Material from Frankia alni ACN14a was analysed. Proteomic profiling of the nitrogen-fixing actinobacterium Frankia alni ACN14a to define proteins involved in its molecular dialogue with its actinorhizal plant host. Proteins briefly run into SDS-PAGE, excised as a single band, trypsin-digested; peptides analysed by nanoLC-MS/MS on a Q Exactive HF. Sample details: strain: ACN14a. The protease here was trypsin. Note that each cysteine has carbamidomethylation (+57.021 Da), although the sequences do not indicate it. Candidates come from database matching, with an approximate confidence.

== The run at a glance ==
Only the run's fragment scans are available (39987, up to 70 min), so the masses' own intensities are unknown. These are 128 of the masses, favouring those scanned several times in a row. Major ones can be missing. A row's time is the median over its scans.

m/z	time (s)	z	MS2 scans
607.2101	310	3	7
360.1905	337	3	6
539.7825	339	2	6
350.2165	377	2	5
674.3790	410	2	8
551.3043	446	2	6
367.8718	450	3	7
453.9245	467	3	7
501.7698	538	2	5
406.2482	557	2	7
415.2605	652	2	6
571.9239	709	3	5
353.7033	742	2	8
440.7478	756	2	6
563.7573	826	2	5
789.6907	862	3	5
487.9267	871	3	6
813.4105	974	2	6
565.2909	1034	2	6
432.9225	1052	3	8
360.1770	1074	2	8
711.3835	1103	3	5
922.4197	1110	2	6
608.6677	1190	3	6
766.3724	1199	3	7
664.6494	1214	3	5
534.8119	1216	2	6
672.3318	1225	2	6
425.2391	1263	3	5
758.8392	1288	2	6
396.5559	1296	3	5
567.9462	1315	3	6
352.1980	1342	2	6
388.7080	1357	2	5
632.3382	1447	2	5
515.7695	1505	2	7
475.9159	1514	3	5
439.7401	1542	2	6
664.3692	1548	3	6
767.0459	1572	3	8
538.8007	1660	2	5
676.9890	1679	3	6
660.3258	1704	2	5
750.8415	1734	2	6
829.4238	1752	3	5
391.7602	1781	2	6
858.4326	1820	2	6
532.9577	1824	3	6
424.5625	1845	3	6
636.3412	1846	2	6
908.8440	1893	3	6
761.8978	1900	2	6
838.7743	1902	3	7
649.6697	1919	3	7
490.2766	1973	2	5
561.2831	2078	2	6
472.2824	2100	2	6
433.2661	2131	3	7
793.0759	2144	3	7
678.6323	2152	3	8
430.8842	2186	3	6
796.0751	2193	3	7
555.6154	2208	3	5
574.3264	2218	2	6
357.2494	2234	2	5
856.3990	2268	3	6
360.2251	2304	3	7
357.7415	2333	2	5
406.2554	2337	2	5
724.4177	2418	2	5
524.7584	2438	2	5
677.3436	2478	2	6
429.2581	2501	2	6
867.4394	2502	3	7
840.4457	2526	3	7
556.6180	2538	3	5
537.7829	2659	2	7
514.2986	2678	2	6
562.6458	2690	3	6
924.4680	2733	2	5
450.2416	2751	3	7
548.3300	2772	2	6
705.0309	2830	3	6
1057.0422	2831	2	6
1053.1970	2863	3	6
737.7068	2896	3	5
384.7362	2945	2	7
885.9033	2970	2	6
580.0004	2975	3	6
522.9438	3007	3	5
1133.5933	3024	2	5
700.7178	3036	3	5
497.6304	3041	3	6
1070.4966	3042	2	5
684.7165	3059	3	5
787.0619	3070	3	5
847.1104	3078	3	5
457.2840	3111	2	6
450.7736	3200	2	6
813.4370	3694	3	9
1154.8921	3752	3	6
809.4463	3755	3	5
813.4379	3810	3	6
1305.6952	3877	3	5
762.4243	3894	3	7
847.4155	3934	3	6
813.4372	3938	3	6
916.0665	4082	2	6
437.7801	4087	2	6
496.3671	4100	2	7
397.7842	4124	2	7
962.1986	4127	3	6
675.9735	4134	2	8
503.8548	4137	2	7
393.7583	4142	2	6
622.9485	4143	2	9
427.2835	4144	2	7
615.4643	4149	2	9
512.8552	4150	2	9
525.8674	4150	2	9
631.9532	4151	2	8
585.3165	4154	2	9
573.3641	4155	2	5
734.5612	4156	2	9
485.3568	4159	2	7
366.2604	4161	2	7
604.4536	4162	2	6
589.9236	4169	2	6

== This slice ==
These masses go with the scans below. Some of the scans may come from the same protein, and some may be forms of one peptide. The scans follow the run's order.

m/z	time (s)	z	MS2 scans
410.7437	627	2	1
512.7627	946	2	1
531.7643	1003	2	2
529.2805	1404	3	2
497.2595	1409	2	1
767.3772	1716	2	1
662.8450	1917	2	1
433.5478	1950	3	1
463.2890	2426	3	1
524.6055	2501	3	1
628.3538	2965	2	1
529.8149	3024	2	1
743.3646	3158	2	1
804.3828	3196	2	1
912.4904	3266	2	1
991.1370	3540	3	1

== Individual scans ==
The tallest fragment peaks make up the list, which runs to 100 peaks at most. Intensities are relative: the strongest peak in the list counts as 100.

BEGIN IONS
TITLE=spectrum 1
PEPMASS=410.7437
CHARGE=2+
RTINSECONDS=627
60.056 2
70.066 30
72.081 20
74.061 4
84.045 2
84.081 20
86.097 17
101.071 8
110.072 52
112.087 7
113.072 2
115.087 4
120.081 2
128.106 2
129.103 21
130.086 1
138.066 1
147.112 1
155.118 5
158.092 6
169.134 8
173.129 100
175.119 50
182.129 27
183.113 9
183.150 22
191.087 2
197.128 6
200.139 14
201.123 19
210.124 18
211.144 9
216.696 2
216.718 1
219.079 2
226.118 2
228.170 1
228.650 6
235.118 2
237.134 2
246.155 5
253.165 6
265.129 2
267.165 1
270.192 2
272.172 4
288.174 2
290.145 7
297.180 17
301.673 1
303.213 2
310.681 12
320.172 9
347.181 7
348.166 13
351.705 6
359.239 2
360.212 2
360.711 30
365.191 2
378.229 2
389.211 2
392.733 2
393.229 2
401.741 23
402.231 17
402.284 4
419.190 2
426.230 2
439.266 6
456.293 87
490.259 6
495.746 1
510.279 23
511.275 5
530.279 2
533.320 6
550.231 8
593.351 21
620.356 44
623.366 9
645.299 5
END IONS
Fragment ions: 175.119 -> y1, 246.155 -> y2, 359.239 -> y3, 456.293 -> y4, 228.650 -> y4++, 593.351 -> y5, 297.180 -> y5++, 365.191 -> b3, 288.174 -> b5++, 158.092 -> y1-NH3, 439.266 -> y4-NH3, 210.124 -> b2-H2O, 347.181 -> b3-H2O, 348.166 -> b3-NH3, 101.071 -> a1, 200.139 -> a2, 401.741 -> parent-H2O++, 402.231 -> parent-NH3++, 183.150 -> int PL-CO, 211.144 -> int PL, 235.118 -> int HP, 237.134 -> int VH, 70.066 -> imm P, 72.081 -> imm V, 84.045 -> imm Q-NH3, 86.097 -> imm L/I, 110.072 -> imm H, 112.087 -> imm R-NH3
Call: QVHPLAR
P(correct): 98%
Runners-up: -
Protein: VWA domain-containing protein (FRAAL1933, Q0RPF0)

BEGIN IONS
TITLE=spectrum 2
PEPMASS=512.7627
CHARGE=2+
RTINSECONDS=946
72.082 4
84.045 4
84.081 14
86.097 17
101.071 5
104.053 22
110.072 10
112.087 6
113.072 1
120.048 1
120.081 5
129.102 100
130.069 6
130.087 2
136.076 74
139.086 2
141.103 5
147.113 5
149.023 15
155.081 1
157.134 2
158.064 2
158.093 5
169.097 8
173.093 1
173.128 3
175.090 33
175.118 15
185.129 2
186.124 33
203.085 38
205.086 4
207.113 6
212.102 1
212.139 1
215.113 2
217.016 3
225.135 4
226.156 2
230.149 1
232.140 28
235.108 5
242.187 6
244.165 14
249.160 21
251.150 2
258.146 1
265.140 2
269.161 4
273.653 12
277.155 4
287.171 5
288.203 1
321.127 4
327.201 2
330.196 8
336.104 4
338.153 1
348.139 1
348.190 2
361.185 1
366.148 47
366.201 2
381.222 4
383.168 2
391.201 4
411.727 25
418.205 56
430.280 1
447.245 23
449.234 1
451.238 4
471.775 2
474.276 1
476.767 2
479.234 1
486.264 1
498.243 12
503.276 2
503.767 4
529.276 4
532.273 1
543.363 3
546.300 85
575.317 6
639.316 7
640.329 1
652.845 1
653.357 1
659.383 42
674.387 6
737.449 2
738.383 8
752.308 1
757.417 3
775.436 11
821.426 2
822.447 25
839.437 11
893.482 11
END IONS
Fragment ions: 175.118 -> y1, 232.140 -> y2, 361.185 -> y3, 418.205 -> y4, 546.300 -> y5, 273.653 -> y5++, 659.383 -> y6, 330.196 -> y6++, 822.447 -> y7, 411.727 -> y7++, 893.482 -> y8, 447.245 -> y8++, 203.085 -> b2, 366.148 -> b3, 479.234 -> b4, 158.093 -> y1-NH3, 215.113 -> y2-NH3, 529.276 -> y5-NH3, 265.140 -> y5-NH3++, 348.139 -> b3-H2O, 175.090 -> a2, 338.153 -> a3, 451.238 -> a4, 186.124 -> int KG, 207.113 -> int AY-CO, 235.108 -> int AY, 242.187 -> int IK, 249.160 -> int YI-CO, 277.155 -> int YI, 348.190 -> int AYI, 84.045 -> imm E-H2O, 84.081 -> imm K-NH3, 86.097 -> imm L/I, 104.053 -> imm M, 112.087 -> imm R-NH3, 136.076 -> imm Y
Call: MAYIKGEGR
P(correct): 90%
Runners-up: -
Protein: HIT domain-containing protein (FRAAL2130, Q0RNV7)

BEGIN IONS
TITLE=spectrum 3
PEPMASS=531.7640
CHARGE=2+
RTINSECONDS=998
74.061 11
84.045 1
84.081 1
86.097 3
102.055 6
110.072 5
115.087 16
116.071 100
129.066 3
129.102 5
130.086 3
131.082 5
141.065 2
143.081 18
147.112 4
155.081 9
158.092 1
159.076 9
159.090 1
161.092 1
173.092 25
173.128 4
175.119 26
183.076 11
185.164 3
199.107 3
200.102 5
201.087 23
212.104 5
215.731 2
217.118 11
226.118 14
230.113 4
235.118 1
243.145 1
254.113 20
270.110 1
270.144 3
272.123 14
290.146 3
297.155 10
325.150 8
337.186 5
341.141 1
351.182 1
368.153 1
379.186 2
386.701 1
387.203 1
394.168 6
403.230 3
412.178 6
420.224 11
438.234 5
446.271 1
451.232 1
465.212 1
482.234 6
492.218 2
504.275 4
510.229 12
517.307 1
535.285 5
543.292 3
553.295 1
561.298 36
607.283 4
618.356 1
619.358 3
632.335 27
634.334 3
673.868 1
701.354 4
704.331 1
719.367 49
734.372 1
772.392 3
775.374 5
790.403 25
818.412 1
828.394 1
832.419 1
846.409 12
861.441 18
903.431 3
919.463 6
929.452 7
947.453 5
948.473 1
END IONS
Fragment ions: 116.071 -> y1, 217.118 -> y2, 553.295 -> y6, 143.081 -> b2, 510.229 -> b5, 607.283 -> b6, 704.331 -> b7, 775.374 -> b8, 846.409 -> b9, 947.453 -> b10, 199.107 -> y2-H2O, 270.144 -> y3-H2O, 438.234 -> y5-H2O, 535.285 -> y6-H2O, 226.118 -> b3-H2O, 492.218 -> b5-H2O, 379.186 -> b8-H2O++, 828.394 -> b9-H2O, 929.452 -> b10-H2O, 115.087 -> a2, 482.234 -> a5, 818.412 -> a9, 919.463 -> a10, 337.186 -> int PPAA, 74.061 -> imm T, 84.045 -> imm E-H2O, 102.055 -> imm E, 110.072 -> imm H
Call: AATEHPPAATP
P(correct): 95%
Runners-up: -
Protein: Dephospho-CoA kinase (coaE, Q0RGY5)
Apparently also in the isolation window: EAAASAGTLDR, charge 2, m/z 531.26; its peaks: 175.119 -> y1, 201.087 -> b2, 272.123 -> b3, 290.146 -> y2, 403.230 -> y3, 504.275 -> y4, 561.298 -> y5, 632.335 -> y6, 719.367 -> y7, 790.403 -> y8, 861.441 -> y9

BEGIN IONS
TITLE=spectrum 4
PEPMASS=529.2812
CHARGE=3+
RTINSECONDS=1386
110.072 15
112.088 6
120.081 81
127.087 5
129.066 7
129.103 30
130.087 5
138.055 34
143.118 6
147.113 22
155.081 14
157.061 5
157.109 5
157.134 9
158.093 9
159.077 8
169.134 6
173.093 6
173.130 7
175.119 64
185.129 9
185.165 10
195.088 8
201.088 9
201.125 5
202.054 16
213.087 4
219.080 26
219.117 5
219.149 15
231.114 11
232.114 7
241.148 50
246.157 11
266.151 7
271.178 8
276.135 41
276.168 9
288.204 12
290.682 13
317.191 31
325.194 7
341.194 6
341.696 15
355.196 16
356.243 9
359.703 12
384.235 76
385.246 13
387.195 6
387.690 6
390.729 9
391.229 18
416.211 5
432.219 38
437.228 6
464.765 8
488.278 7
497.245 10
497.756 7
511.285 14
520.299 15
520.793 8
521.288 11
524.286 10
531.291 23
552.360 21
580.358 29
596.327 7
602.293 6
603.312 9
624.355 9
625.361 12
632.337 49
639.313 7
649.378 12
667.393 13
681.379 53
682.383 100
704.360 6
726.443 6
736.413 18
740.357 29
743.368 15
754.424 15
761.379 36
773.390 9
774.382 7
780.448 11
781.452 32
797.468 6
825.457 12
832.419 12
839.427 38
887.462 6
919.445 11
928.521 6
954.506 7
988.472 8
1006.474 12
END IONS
Fragment ions: 175.119 -> y1, 246.157 -> y2, 317.191 -> y3, 432.219 -> y4, 531.291 -> y5, 266.151 -> y5++, 632.337 -> y6, 761.379 -> y7, 832.419 -> y8, 919.445 -> y9, 1006.474 -> y10, 384.235 -> b4, 241.148 -> b5++, 580.358 -> b6, 290.682 -> b6++, 667.393 -> b7, 754.424 -> b8, 825.457 -> b9, 954.506 -> b10, 157.109 -> y1-H2O, 158.093 -> y1-NH3, 743.368 -> y7-H2O, 988.472 -> y10-H2O, 649.378 -> b7-H2O, 325.194 -> b7-H2O++, 736.413 -> b8-H2O, 356.243 -> a4, 552.360 -> a6, 797.468 -> a9, 112.088 -> imm R-NH3
Call: RAGVPVSSAETVDAAR
P(correct): 99%
Runners-up: -
Protein: VWA domain-containing protein (FRAAL1933, Q0RPF0)
Apparently also in the isolation window: GAFVGGAHLAR, charge 2, m/z 528.29; its peaks: 129.066 -> b2, 276.135 -> b3, 624.355 -> y6, 681.379 -> y7, 780.448 -> y8

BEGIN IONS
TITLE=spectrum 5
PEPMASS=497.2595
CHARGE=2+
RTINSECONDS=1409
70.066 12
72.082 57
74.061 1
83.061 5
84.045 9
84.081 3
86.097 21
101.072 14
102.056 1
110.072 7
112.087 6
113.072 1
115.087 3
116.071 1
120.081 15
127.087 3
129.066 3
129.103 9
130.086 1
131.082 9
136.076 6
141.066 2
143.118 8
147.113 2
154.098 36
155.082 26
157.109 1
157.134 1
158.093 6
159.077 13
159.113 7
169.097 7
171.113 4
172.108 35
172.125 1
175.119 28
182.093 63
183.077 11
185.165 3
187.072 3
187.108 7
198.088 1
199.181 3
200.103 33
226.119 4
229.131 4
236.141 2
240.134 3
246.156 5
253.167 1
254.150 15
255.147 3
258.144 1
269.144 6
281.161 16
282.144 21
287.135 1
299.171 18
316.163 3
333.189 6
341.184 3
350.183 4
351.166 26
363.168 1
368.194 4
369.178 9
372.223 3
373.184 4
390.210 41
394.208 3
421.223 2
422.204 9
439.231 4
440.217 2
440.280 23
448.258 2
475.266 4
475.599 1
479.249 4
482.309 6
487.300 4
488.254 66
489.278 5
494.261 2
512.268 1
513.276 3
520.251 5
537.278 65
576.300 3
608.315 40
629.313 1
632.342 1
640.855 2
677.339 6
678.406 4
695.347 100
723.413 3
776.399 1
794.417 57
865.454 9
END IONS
Fragment ions: 175.119 -> y1, 246.156 -> y2, 333.189 -> y3, 390.210 -> y4, 537.278 -> y5, 269.144 -> y5++, 608.315 -> y6, 695.347 -> y7, 794.417 -> y8, 865.454 -> y9, 200.103 -> b2, 299.171 -> b3, 157.109 -> y1-H2O, 158.093 -> y1-NH3, 229.131 -> y2-NH3, 316.163 -> y3-NH3, 373.184 -> y4-NH3, 520.251 -> y5-NH3, 677.339 -> y7-H2O, 776.399 -> y8-H2O, 182.093 -> b2-H2O, 183.077 -> b2-NH3, 281.161 -> b3-H2O, 282.144 -> b3-NH3, 368.194 -> b4-H2O, 369.178 -> b4-NH3, 439.231 -> b5-H2O, 440.217 -> b5-NH3, 101.072 -> a1, 172.108 -> a2, 488.254 -> parent-H2O++, 131.082 -> int SA-CO, 141.066 -> int SA-H2O, 143.118 -> int AV-CO, 159.077 -> int SA, 159.113 -> int VS-CO, 169.097 -> int VS-H2O, 171.113 -> int AV, 187.108 -> int VS, 240.134 -> int AVS-H2O, 258.144 -> int AVS, 363.168 -> int SAFG, 72.082 -> imm V, 84.045 -> imm Q-NH3, 112.087 -> imm R-NH3, 120.081 -> imm F
Call: QAVSAFGSAR
P(correct): 99%
Runners-up: -
Protein: VWA domain-containing protein (FRAAL1933, Q0RPF0)

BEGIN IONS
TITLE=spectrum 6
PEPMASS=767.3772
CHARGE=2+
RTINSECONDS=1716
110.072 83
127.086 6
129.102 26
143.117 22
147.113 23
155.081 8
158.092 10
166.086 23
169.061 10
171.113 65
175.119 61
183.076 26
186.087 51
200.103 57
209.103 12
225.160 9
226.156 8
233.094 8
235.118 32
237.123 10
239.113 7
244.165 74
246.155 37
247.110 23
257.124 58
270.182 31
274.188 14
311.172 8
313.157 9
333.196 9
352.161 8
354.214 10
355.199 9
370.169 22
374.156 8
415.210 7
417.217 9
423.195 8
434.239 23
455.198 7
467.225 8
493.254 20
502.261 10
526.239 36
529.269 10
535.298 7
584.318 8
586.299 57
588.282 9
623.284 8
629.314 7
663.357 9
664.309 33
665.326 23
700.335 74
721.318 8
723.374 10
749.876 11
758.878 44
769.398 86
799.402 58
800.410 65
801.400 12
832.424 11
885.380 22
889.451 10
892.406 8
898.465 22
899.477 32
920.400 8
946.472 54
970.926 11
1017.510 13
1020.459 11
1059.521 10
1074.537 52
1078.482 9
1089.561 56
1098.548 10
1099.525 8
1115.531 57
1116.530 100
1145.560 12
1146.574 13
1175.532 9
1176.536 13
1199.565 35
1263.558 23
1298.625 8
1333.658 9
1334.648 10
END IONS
Fragment ions: no assignments
Call: unidentified
Some peaks fit a peptide that may have been co-isolated: AQSTAGAGGGGGGGITWK, charge 2, m/z 766.88; its peaks: 147.113 -> y1, 200.103 -> b2, 434.239 -> y3, 889.451 -> y10, 946.472 -> y11, 1017.510 -> y12, 1074.537 -> y13, 1333.658 -> y16

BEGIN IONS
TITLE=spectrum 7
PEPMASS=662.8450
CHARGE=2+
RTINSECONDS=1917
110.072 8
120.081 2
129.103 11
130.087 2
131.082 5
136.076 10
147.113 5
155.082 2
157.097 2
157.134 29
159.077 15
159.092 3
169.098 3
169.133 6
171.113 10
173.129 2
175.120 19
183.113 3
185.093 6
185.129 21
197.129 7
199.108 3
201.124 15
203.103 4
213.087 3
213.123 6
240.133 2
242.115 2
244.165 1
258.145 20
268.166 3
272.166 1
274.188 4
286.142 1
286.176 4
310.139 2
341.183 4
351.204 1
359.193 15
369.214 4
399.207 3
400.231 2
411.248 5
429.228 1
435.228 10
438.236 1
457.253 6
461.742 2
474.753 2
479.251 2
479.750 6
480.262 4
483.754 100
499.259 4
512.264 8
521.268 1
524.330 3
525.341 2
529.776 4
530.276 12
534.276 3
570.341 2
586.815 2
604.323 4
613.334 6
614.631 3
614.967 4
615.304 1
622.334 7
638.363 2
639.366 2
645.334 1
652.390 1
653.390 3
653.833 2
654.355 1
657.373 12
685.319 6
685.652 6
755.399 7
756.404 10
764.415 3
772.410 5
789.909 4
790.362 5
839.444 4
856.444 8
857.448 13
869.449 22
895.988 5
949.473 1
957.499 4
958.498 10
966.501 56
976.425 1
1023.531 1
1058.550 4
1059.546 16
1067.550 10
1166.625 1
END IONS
Fragment ions: 175.120 -> y1, 400.231 -> y4, 457.253 -> y5, 570.341 -> y6, 657.373 -> y7, 869.449 -> y9, 435.228 -> y9++, 966.501 -> y10, 483.754 -> y10++, 1067.550 -> y11, 534.276 -> y11++, 1166.625 -> y12, 159.077 -> b2, 258.145 -> b3, 359.193 -> b4, 639.366 -> y7-H2O, 949.473 -> y10-NH3, 474.753 -> y10-H2O++, 240.133 -> b3-H2O, 341.183 -> b4-H2O, 438.236 -> b5-H2O, 131.082 -> a2, 155.082 -> int GP, 169.098 -> int PA, 171.113 -> int AV, 173.129 -> int VT-CO, 183.113 -> int VT-H2O, 185.093 -> int PD-CO, 199.108 -> int TP, 201.124 -> int VT, 213.087 -> int PD, 268.166 -> int LGP, 310.139 -> int PPD, 369.214 -> int AVTP
Call: SAVTPPDSLGPAGR
P(correct): 99%
Runners-up: -
Protein: Uncharacterized protein (FRAAL4498, Q0RH91)

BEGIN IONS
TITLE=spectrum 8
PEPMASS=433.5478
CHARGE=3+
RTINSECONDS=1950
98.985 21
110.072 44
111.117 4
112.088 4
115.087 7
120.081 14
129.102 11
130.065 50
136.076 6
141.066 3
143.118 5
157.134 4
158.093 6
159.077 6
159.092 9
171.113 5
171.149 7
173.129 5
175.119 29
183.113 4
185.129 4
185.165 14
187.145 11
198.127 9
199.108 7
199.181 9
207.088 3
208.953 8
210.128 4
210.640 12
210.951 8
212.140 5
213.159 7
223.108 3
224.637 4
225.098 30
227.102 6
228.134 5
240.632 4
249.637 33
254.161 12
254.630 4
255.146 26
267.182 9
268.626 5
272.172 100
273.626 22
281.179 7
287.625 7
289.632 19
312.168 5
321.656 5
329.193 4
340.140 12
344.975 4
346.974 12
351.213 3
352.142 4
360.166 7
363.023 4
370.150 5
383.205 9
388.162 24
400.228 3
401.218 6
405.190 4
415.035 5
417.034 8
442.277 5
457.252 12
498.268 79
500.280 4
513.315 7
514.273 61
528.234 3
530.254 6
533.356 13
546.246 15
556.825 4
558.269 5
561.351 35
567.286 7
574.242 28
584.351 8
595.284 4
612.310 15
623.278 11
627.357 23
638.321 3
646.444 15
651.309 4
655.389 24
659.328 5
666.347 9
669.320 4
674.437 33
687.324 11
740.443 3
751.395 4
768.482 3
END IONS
Fragment ions: 175.119 -> y1, 272.172 -> y2, 401.218 -> y3, 498.268 -> y4, 249.637 -> y4++, 612.310 -> y5, 225.098 -> b2, 388.162 -> b3, 574.242 -> b4, 287.625 -> b4++, 687.324 -> b5, 158.093 -> y1-NH3, 254.161 -> y2-H2O, 255.146 -> y2-NH3, 383.205 -> y3-H2O, 240.632 -> y4-H2O++, 595.284 -> y5-NH3, 207.088 -> b2-H2O, 370.150 -> b3-H2O, 669.320 -> b5-H2O, 360.166 -> a3, 546.246 -> a4, 659.328 -> a5, 110.072 -> imm H, 112.088 -> imm R-NH3, 136.076 -> imm Y, 159.092 -> imm W
Call: HSYWLNPEPR
P(correct): 99%
Runners-up: -
Protein: VWA domain-containing protein (FRAAL1933, Q0RPF0)

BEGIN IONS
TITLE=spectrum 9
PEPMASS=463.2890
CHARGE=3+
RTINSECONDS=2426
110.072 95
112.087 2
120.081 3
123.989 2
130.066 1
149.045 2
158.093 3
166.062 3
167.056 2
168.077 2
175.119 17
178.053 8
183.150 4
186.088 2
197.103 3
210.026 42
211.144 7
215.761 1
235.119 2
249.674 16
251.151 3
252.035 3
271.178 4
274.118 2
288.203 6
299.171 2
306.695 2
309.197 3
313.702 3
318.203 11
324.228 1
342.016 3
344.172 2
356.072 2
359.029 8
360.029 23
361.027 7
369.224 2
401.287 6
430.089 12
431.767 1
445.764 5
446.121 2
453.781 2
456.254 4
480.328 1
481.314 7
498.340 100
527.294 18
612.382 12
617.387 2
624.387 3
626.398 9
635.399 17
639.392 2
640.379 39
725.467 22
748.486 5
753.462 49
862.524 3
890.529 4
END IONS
Fragment ions: 175.119 -> y1, 288.203 -> y2, 401.287 -> y3, 498.340 -> y4, 249.674 -> y4++, 635.399 -> y5, 318.203 -> y5++, 748.486 -> y6, 456.254 -> b4, 527.294 -> b5, 640.379 -> b6, 753.462 -> b7, 890.529 -> b8, 445.764 -> b8++, 158.093 -> y1-NH3, 271.178 -> y2-NH3, 480.328 -> y4-H2O, 481.314 -> y4-NH3, 197.103 -> b2-NH3, 612.382 -> a6, 725.467 -> a7, 862.524 -> a8, 183.150 -> int PL-CO, 211.144 -> int PL, 235.119 -> int HP, 251.151 -> int IH, 324.228 -> int PLI, 110.072 -> imm H, 112.087 -> imm R-NH3
Call: GRLEAIIHPLIR
P(correct): 99%
Runners-up: -
Protein: Dephospho-CoA kinase (coaE, Q0RGY5)

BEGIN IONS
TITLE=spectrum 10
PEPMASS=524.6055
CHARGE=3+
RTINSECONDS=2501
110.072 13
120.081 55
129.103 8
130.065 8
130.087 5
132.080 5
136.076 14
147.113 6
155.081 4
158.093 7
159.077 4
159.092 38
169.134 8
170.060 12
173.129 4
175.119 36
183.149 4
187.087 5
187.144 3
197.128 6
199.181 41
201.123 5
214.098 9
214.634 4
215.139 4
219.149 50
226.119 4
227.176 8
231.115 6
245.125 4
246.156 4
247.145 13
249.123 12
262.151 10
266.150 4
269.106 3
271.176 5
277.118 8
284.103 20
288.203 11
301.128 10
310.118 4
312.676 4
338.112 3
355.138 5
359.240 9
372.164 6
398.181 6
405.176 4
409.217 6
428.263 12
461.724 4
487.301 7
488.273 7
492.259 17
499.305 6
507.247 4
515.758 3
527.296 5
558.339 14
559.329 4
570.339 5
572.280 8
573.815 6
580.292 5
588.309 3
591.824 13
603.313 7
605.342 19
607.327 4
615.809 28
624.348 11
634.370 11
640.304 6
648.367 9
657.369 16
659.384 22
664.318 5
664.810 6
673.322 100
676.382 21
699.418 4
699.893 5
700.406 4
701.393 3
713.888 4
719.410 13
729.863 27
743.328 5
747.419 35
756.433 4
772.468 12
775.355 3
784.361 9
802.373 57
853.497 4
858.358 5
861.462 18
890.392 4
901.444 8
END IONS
Fragment ions: 175.119 -> y1, 288.203 -> y2, 359.240 -> y3, 603.313 -> y5, 775.355 -> y7, 890.392 -> y8, 580.292 -> y10++, 615.809 -> y11++, 673.322 -> y12++, 729.863 -> y13++, 227.176 -> b2, 158.093 -> y1-NH3, 271.176 -> y2-NH3, 664.318 -> y12-H2O++, 664.810 -> y12-NH3++, 199.181 -> a2
Call: LLDALRDGDDEALR
P(correct): 99%
Runners-up: -
Protein: VWA domain-containing protein (FRAAL1933, Q0RPF0)
Apparently also in the isolation window: WNAAIMVSR, charge 2, m/z 524.27; its peaks: 262.151 -> y2, 301.128 -> b2, 372.164 -> b3, 492.259 -> y4, 605.342 -> y5, 676.382 -> y6, 747.419 -> y7, 861.462 -> y8

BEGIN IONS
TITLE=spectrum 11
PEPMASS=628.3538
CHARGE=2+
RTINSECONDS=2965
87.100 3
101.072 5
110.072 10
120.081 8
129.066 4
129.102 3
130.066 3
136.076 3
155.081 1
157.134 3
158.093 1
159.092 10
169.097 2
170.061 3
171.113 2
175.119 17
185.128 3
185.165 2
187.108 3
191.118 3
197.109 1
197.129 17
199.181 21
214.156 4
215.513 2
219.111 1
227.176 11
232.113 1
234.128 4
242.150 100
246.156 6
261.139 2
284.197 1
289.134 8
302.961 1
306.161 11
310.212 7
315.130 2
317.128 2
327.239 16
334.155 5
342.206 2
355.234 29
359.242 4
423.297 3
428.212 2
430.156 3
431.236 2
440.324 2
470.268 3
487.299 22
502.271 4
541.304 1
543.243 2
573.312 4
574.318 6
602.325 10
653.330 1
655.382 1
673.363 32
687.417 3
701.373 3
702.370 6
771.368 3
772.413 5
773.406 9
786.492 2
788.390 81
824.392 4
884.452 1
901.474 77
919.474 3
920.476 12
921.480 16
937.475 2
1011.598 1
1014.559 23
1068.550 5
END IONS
Fragment ions: 175.119 -> y1, 246.156 -> y2, 359.242 -> y3, 487.299 -> y4, 602.325 -> y5, 673.363 -> y6, 788.390 -> y7, 901.474 -> y8, 1014.559 -> y9, 129.066 -> b2, 242.150 -> b3, 355.234 -> b4, 158.093 -> y1-NH3, 470.268 -> y4-NH3, 771.368 -> y7-NH3, 884.452 -> y8-NH3, 101.072 -> a2, 214.156 -> a3, 327.239 -> a4, 157.134 -> int AL-CO, 185.128 -> int AL, 199.181 -> int LL-CO, 227.176 -> int LL, 315.130 -> int ADQ, 428.212 -> int ADQI, 430.156 -> int DADQ
Call: GALLIDADQIAR
P(correct): 99%
Runners-up: -
Protein: Dephospho-CoA kinase (coaE, Q0RGY5)
Apparently also in the isolation window: WFFAQAAAGGAR, charge 2, m/z 626.81; its peaks: 334.155 -> b2, 431.236 -> y5, 502.271 -> y6, 573.312 -> y7, 701.373 -> y8, 919.474 -> y10

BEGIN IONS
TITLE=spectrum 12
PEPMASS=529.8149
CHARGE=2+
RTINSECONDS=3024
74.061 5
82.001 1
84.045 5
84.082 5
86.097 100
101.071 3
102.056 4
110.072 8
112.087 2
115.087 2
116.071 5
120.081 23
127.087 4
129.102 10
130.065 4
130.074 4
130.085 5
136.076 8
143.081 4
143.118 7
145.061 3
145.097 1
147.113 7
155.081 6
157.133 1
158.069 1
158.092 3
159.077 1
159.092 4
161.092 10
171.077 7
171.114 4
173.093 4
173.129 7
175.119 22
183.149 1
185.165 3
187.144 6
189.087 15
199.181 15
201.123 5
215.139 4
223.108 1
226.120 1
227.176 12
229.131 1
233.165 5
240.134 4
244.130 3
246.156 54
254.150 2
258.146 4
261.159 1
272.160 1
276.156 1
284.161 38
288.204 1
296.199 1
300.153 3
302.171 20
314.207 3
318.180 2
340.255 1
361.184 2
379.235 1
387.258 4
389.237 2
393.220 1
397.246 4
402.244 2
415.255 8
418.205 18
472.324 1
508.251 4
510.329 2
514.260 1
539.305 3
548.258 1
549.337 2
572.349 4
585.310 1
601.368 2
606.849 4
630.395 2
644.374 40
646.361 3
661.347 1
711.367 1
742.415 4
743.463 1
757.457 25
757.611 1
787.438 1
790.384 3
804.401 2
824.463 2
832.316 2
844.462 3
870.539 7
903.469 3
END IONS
Fragment ions: 175.119 -> y1, 246.156 -> y2, 361.184 -> y3, 418.205 -> y4, 644.374 -> y6, 757.457 -> y7, 379.235 -> y7++, 870.539 -> y8, 189.087 -> b2, 302.171 -> b3, 415.255 -> b4, 158.092 -> y1-NH3, 229.131 -> y2-NH3, 514.260 -> y5-NH3, 171.077 -> b2-H2O, 284.161 -> b3-H2O, 397.246 -> b4-H2O, 510.329 -> b5-H2O, 74.061 -> a1, 161.092 -> a2, 387.258 -> a4, 143.118 -> int LG-CO, 171.114 -> int LG, 173.129 -> int SL-CO, 199.181 -> int LL-CO, 201.123 -> int SL, 227.176 -> int LL, 296.199 -> int SLL-H2O, 314.207 -> int SLL, 86.097 -> imm L/I, 112.087 -> imm R-NH3
Call: TSLLILGDAR
P(correct): 99%
Runners-up: -
Protein: VWA domain-containing protein (FRAAL1933, Q0RPF0)

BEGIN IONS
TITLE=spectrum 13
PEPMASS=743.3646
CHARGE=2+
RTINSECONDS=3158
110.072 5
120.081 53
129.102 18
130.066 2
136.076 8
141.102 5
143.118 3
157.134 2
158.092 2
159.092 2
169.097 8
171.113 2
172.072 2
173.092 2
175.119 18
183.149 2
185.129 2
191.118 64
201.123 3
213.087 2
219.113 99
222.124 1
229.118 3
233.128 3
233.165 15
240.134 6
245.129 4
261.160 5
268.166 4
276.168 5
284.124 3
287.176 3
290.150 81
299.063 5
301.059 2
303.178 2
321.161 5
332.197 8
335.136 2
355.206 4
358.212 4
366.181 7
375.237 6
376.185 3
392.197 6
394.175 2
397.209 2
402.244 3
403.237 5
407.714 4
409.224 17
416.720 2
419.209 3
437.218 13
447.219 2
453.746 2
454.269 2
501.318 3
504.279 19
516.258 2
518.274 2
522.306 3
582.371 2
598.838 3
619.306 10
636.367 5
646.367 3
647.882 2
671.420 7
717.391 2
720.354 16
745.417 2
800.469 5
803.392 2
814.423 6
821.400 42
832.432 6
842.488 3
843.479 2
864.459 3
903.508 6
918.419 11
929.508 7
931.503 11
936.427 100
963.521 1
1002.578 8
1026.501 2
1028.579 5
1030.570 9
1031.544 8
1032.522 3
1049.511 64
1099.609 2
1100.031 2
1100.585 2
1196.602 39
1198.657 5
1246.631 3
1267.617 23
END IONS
Fragment ions: 175.119 -> y1, 276.168 -> y2, 375.237 -> y3, 504.279 -> y4, 619.306 -> y5, 720.354 -> y6, 821.400 -> y7, 936.427 -> y8, 1049.511 -> y9, 1267.617 -> y11, 219.113 -> b2, 290.150 -> b3, 437.218 -> b4, 158.092 -> y1-NH3, 358.212 -> y3-NH3, 803.392 -> y7-H2O, 918.419 -> y8-H2O, 516.258 -> y9-H2O++, 419.209 -> b4-H2O, 191.118 -> a2, 409.224 -> a4, 201.123 -> int VT, 229.118 -> int ID, 233.165 -> int FI-CO, 261.160 -> int FI, 332.197 -> int AFI, 366.181 -> int FAF, 376.185 -> int FID, 120.081 -> imm F
Call: AFAFIDTTDEVTR
P(correct): 99%
Runners-up: -
Protein: VWA domain-containing protein (FRAAL1933, Q0RPF0)
Apparently also in the isolation window: VRTPSGFSVVPAVEEGLVVQR, charge 3, m/z 742.75; its peaks: 303.178 -> y2, 402.244 -> y3, 501.318 -> y4, 671.420 -> y6, 832.432 -> b8, 929.508 -> y8, 931.503 -> b9, 1028.579 -> y9, 1030.570 -> b10, 1099.609 -> y10, 1198.657 -> b12

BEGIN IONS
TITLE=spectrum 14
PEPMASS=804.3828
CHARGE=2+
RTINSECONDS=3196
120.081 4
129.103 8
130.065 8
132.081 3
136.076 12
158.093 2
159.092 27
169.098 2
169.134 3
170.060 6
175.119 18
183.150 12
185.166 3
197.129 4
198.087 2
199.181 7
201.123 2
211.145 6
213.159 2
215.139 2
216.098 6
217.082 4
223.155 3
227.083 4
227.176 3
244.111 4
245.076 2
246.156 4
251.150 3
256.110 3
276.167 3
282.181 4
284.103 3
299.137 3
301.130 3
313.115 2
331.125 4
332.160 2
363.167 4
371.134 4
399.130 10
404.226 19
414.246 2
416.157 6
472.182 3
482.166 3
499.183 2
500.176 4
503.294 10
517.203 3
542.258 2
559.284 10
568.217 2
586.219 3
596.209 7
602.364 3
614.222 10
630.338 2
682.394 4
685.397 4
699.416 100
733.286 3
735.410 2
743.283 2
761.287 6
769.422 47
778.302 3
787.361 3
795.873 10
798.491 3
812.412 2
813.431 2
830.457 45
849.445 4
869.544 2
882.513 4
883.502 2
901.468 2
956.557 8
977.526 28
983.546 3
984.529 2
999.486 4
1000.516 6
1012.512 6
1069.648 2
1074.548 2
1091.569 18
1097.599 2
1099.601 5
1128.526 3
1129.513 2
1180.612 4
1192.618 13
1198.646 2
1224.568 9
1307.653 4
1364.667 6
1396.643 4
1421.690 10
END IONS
Fragment ions: 175.119 -> y1, 276.167 -> y2, 404.226 -> y4, 503.294 -> y5, 602.364 -> y6, 699.416 -> y7, 830.457 -> y8, 977.526 -> y9, 1091.569 -> y10, 1192.618 -> y11, 1307.653 -> y12, 1364.667 -> y13, 1421.690 -> y14, 244.111 -> b2, 301.130 -> b3, 416.157 -> b4, 517.203 -> b5, 158.093 -> y1-NH3, 682.394 -> y7-NH3, 813.431 -> y8-NH3, 1074.548 -> y10-NH3, 614.222 -> b6-NH3, 761.287 -> b7-NH3, 795.873 -> parent-NH3++, 169.134 -> int PV-CO, 197.129 -> int PV, 198.087 -> int TN-H2O, 216.098 -> int TN, 217.082 -> int DT, 313.115 -> int DTN-H2O, 331.125 -> int DTN, 363.167 -> int TNF, 120.081 -> imm F, 159.092 -> imm W
Call: WGGDTNFMPVVGATR
P(correct): 99%
Runners-up: -
Protein: HIT domain-containing protein (FRAAL2130, Q0RNV7)

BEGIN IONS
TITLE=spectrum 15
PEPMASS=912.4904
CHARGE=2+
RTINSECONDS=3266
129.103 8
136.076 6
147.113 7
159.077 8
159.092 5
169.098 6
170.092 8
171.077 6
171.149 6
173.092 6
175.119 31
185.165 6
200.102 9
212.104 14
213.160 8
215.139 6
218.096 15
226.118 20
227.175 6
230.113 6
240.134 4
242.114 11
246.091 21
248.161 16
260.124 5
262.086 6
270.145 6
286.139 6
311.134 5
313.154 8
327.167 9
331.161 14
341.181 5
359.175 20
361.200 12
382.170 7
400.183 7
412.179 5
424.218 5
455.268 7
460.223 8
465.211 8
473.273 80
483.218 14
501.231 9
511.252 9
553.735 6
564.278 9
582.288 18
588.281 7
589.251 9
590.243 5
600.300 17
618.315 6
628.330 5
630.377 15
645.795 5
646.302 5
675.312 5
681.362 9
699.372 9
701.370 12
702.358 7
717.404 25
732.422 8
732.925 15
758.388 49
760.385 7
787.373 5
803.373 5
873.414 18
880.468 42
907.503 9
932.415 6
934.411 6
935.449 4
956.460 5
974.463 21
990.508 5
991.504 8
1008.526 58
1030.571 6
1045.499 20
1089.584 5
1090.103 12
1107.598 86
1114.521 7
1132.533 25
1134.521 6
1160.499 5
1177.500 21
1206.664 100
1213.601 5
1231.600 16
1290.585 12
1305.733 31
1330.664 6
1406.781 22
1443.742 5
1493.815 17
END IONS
Fragment ions: 175.119 -> y1, 361.200 -> y2, 630.377 -> y5, 717.404 -> y6, 880.468 -> y7, 1008.526 -> y8, 1107.598 -> y9, 1206.664 -> y10, 1305.733 -> y11, 1406.781 -> y12, 1493.815 -> y13, 159.077 -> b2, 230.113 -> b3, 331.161 -> b4, 618.315 -> b7, 990.508 -> y8-H2O, 991.504 -> y8-NH3, 1089.584 -> y9-H2O, 212.104 -> b3-H2O, 313.154 -> b4-H2O, 400.183 -> b5-H2O, 501.231 -> b6-H2O, 600.300 -> b7-H2O, 699.372 -> b8-H2O, 173.092 -> int AT, 185.165 -> int VL-CO, 213.160 -> int VL, 242.114 -> int SAT-H2O, 260.124 -> int SAT, 136.076 -> imm Y, 159.092 -> imm W
Call: ASATSTVVVQYSGVLWR
P(correct): 99%
Runners-up: -
Protein: Peptidyl-prolyl cis-trans isomerase (ppiC, Q0RLT1)
Apparently also in the isolation window: NMITGAAQM[+15.9949]DGAILVVSATDGPMPQTK, charge 3, m/z 911.78; its peaks: 147.113 -> y1, 246.091 -> b2, 248.161 -> y2, 359.175 -> b3, 460.223 -> b4, 473.273 -> y4, 588.281 -> b6, 701.370 -> y6, 758.388 -> y7, 787.373 -> b8, 873.414 -> y8, 934.411 -> b9, 974.463 -> y9, 1045.499 -> y10, 1132.533 -> y11, 1177.500 -> b12, 1231.600 -> y12, 1290.585 -> b13, 1330.664 -> y13

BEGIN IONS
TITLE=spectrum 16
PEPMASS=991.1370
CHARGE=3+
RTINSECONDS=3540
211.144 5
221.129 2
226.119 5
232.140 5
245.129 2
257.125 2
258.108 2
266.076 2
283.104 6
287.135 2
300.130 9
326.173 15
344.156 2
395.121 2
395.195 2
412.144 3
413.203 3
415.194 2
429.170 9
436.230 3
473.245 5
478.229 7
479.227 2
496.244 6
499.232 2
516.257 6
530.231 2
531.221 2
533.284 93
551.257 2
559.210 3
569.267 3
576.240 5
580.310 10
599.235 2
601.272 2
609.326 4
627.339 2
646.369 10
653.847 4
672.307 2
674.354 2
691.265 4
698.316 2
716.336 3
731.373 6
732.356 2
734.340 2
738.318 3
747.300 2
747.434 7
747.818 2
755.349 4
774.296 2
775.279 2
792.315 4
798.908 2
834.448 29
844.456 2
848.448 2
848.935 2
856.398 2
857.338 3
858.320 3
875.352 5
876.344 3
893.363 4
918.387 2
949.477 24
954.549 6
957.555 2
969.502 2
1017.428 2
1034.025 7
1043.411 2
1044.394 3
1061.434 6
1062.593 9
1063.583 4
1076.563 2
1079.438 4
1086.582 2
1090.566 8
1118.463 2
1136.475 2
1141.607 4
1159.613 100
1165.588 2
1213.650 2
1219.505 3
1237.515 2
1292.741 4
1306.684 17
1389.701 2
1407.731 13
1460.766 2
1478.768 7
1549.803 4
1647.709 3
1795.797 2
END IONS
Fragment ions: 232.140 -> y2, 436.230 -> y4, 533.284 -> y5, 646.369 -> y6, 834.448 -> y8, 949.477 -> y9, 1159.613 -> y11, 580.310 -> y11++, 1306.684 -> y12, 653.847 -> y12++, 1407.731 -> y13, 1478.768 -> y14, 1549.803 -> y15, 300.130 -> b3, 429.170 -> b4, 576.240 -> b5, 691.265 -> b6, 792.315 -> b7, 893.363 -> b8, 1079.438 -> b9, 1136.475 -> b10, 1237.515 -> b11, 516.257 -> y5-NH3, 1141.607 -> y11-H2O, 1389.701 -> y13-H2O, 1460.766 -> y14-H2O, 731.373 -> y14-NH3++, 283.104 -> b3-NH3, 412.144 -> b4-NH3, 559.210 -> b5-NH3, 774.296 -> b7-H2O, 875.352 -> b8-H2O, 876.344 -> b8-NH3, 1061.434 -> b9-H2O, 1118.463 -> b10-H2O, 1219.505 -> b11-H2O, 1647.709 -> b16-H2O, 211.144 -> int PL, 245.129 -> int FP, 257.125 -> int GQA, 258.108 -> int QE, 287.135 -> int TGQ, 326.173 -> int PLD, 344.156 -> int GTGQ, 413.203 -> int PLDS, 627.339 -> int PLDSTI
Call: NGQEFDTTWGTGQAATFPLDSTIPGFGR
P(correct): 99%
Runners-up: -
Protein: Peptidyl-prolyl cis-trans isomerase (ppiC, Q0RLT1)

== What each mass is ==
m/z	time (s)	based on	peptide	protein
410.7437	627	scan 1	QVHPLAR	VWA domain-containing protein (Q0RPF0)
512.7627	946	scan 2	MAYIKGEGR	HIT domain-containing protein (Q0RNV7)
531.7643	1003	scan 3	AATEHPPAATP	coaE
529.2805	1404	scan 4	RAGVPVSSAETVDAAR	VWA domain-containing protein (Q0RPF0)
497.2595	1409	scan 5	QAVSAFGSAR	VWA domain-containing protein (Q0RPF0)
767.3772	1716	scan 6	not assigned	-
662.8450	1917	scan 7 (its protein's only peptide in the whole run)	SAVTPPDSLGPAGR	Uncharacterized protein (Q0RH91) (rests on one peptide)
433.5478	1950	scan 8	HSYWLNPEPR	VWA domain-containing protein (Q0RPF0)
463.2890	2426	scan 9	GRLEAIIHPLIR	coaE
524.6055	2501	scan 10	LLDALRDGDDEALR	VWA domain-containing protein (Q0RPF0)
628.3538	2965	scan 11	GALLIDADQIAR	coaE
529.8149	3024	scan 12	TSLLILGDAR	VWA domain-containing protein (Q0RPF0)
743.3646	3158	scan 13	AFAFIDTTDEVTR	VWA domain-containing protein (Q0RPF0)
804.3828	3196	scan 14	WGGDTNFMPVVGATR	HIT domain-containing protein (Q0RNV7)
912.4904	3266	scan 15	ASATSTVVVQYSGVLWR	ppiC
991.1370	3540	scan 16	NGQEFDTTWGTGQAATFPLDSTIPGFGR	ppiC

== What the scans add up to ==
- Scans 1, 4, 5, 8, 10, 12 and 13: 7 peptides of VWA domain-containing protein (FRAAL1933, Q0RPF0). These scans cover residues 16-31, 121-134, 139-148, 251-257, 339-351, 399-408 and 428-437 of its 476 residues.
- Scans 2 and 14: 2 peptides of HIT domain-containing protein (FRAAL2130, Q0RNV7). These scans cover residues 1-9 and 119-133 of its 168 residues.
- Scans 3, 9 and 11: 3 peptides of Dephospho-CoA kinase (coaE, Q0RGY5). These scans cover residues 22-33, 78-89 and 197-207 of its 207 residues.
- Scans 15 and 16: 2 peptides of Peptidyl-prolyl cis-trans isomerase (ppiC, Q0RLT1). These scans cover residues 104-148 of its 209 residues.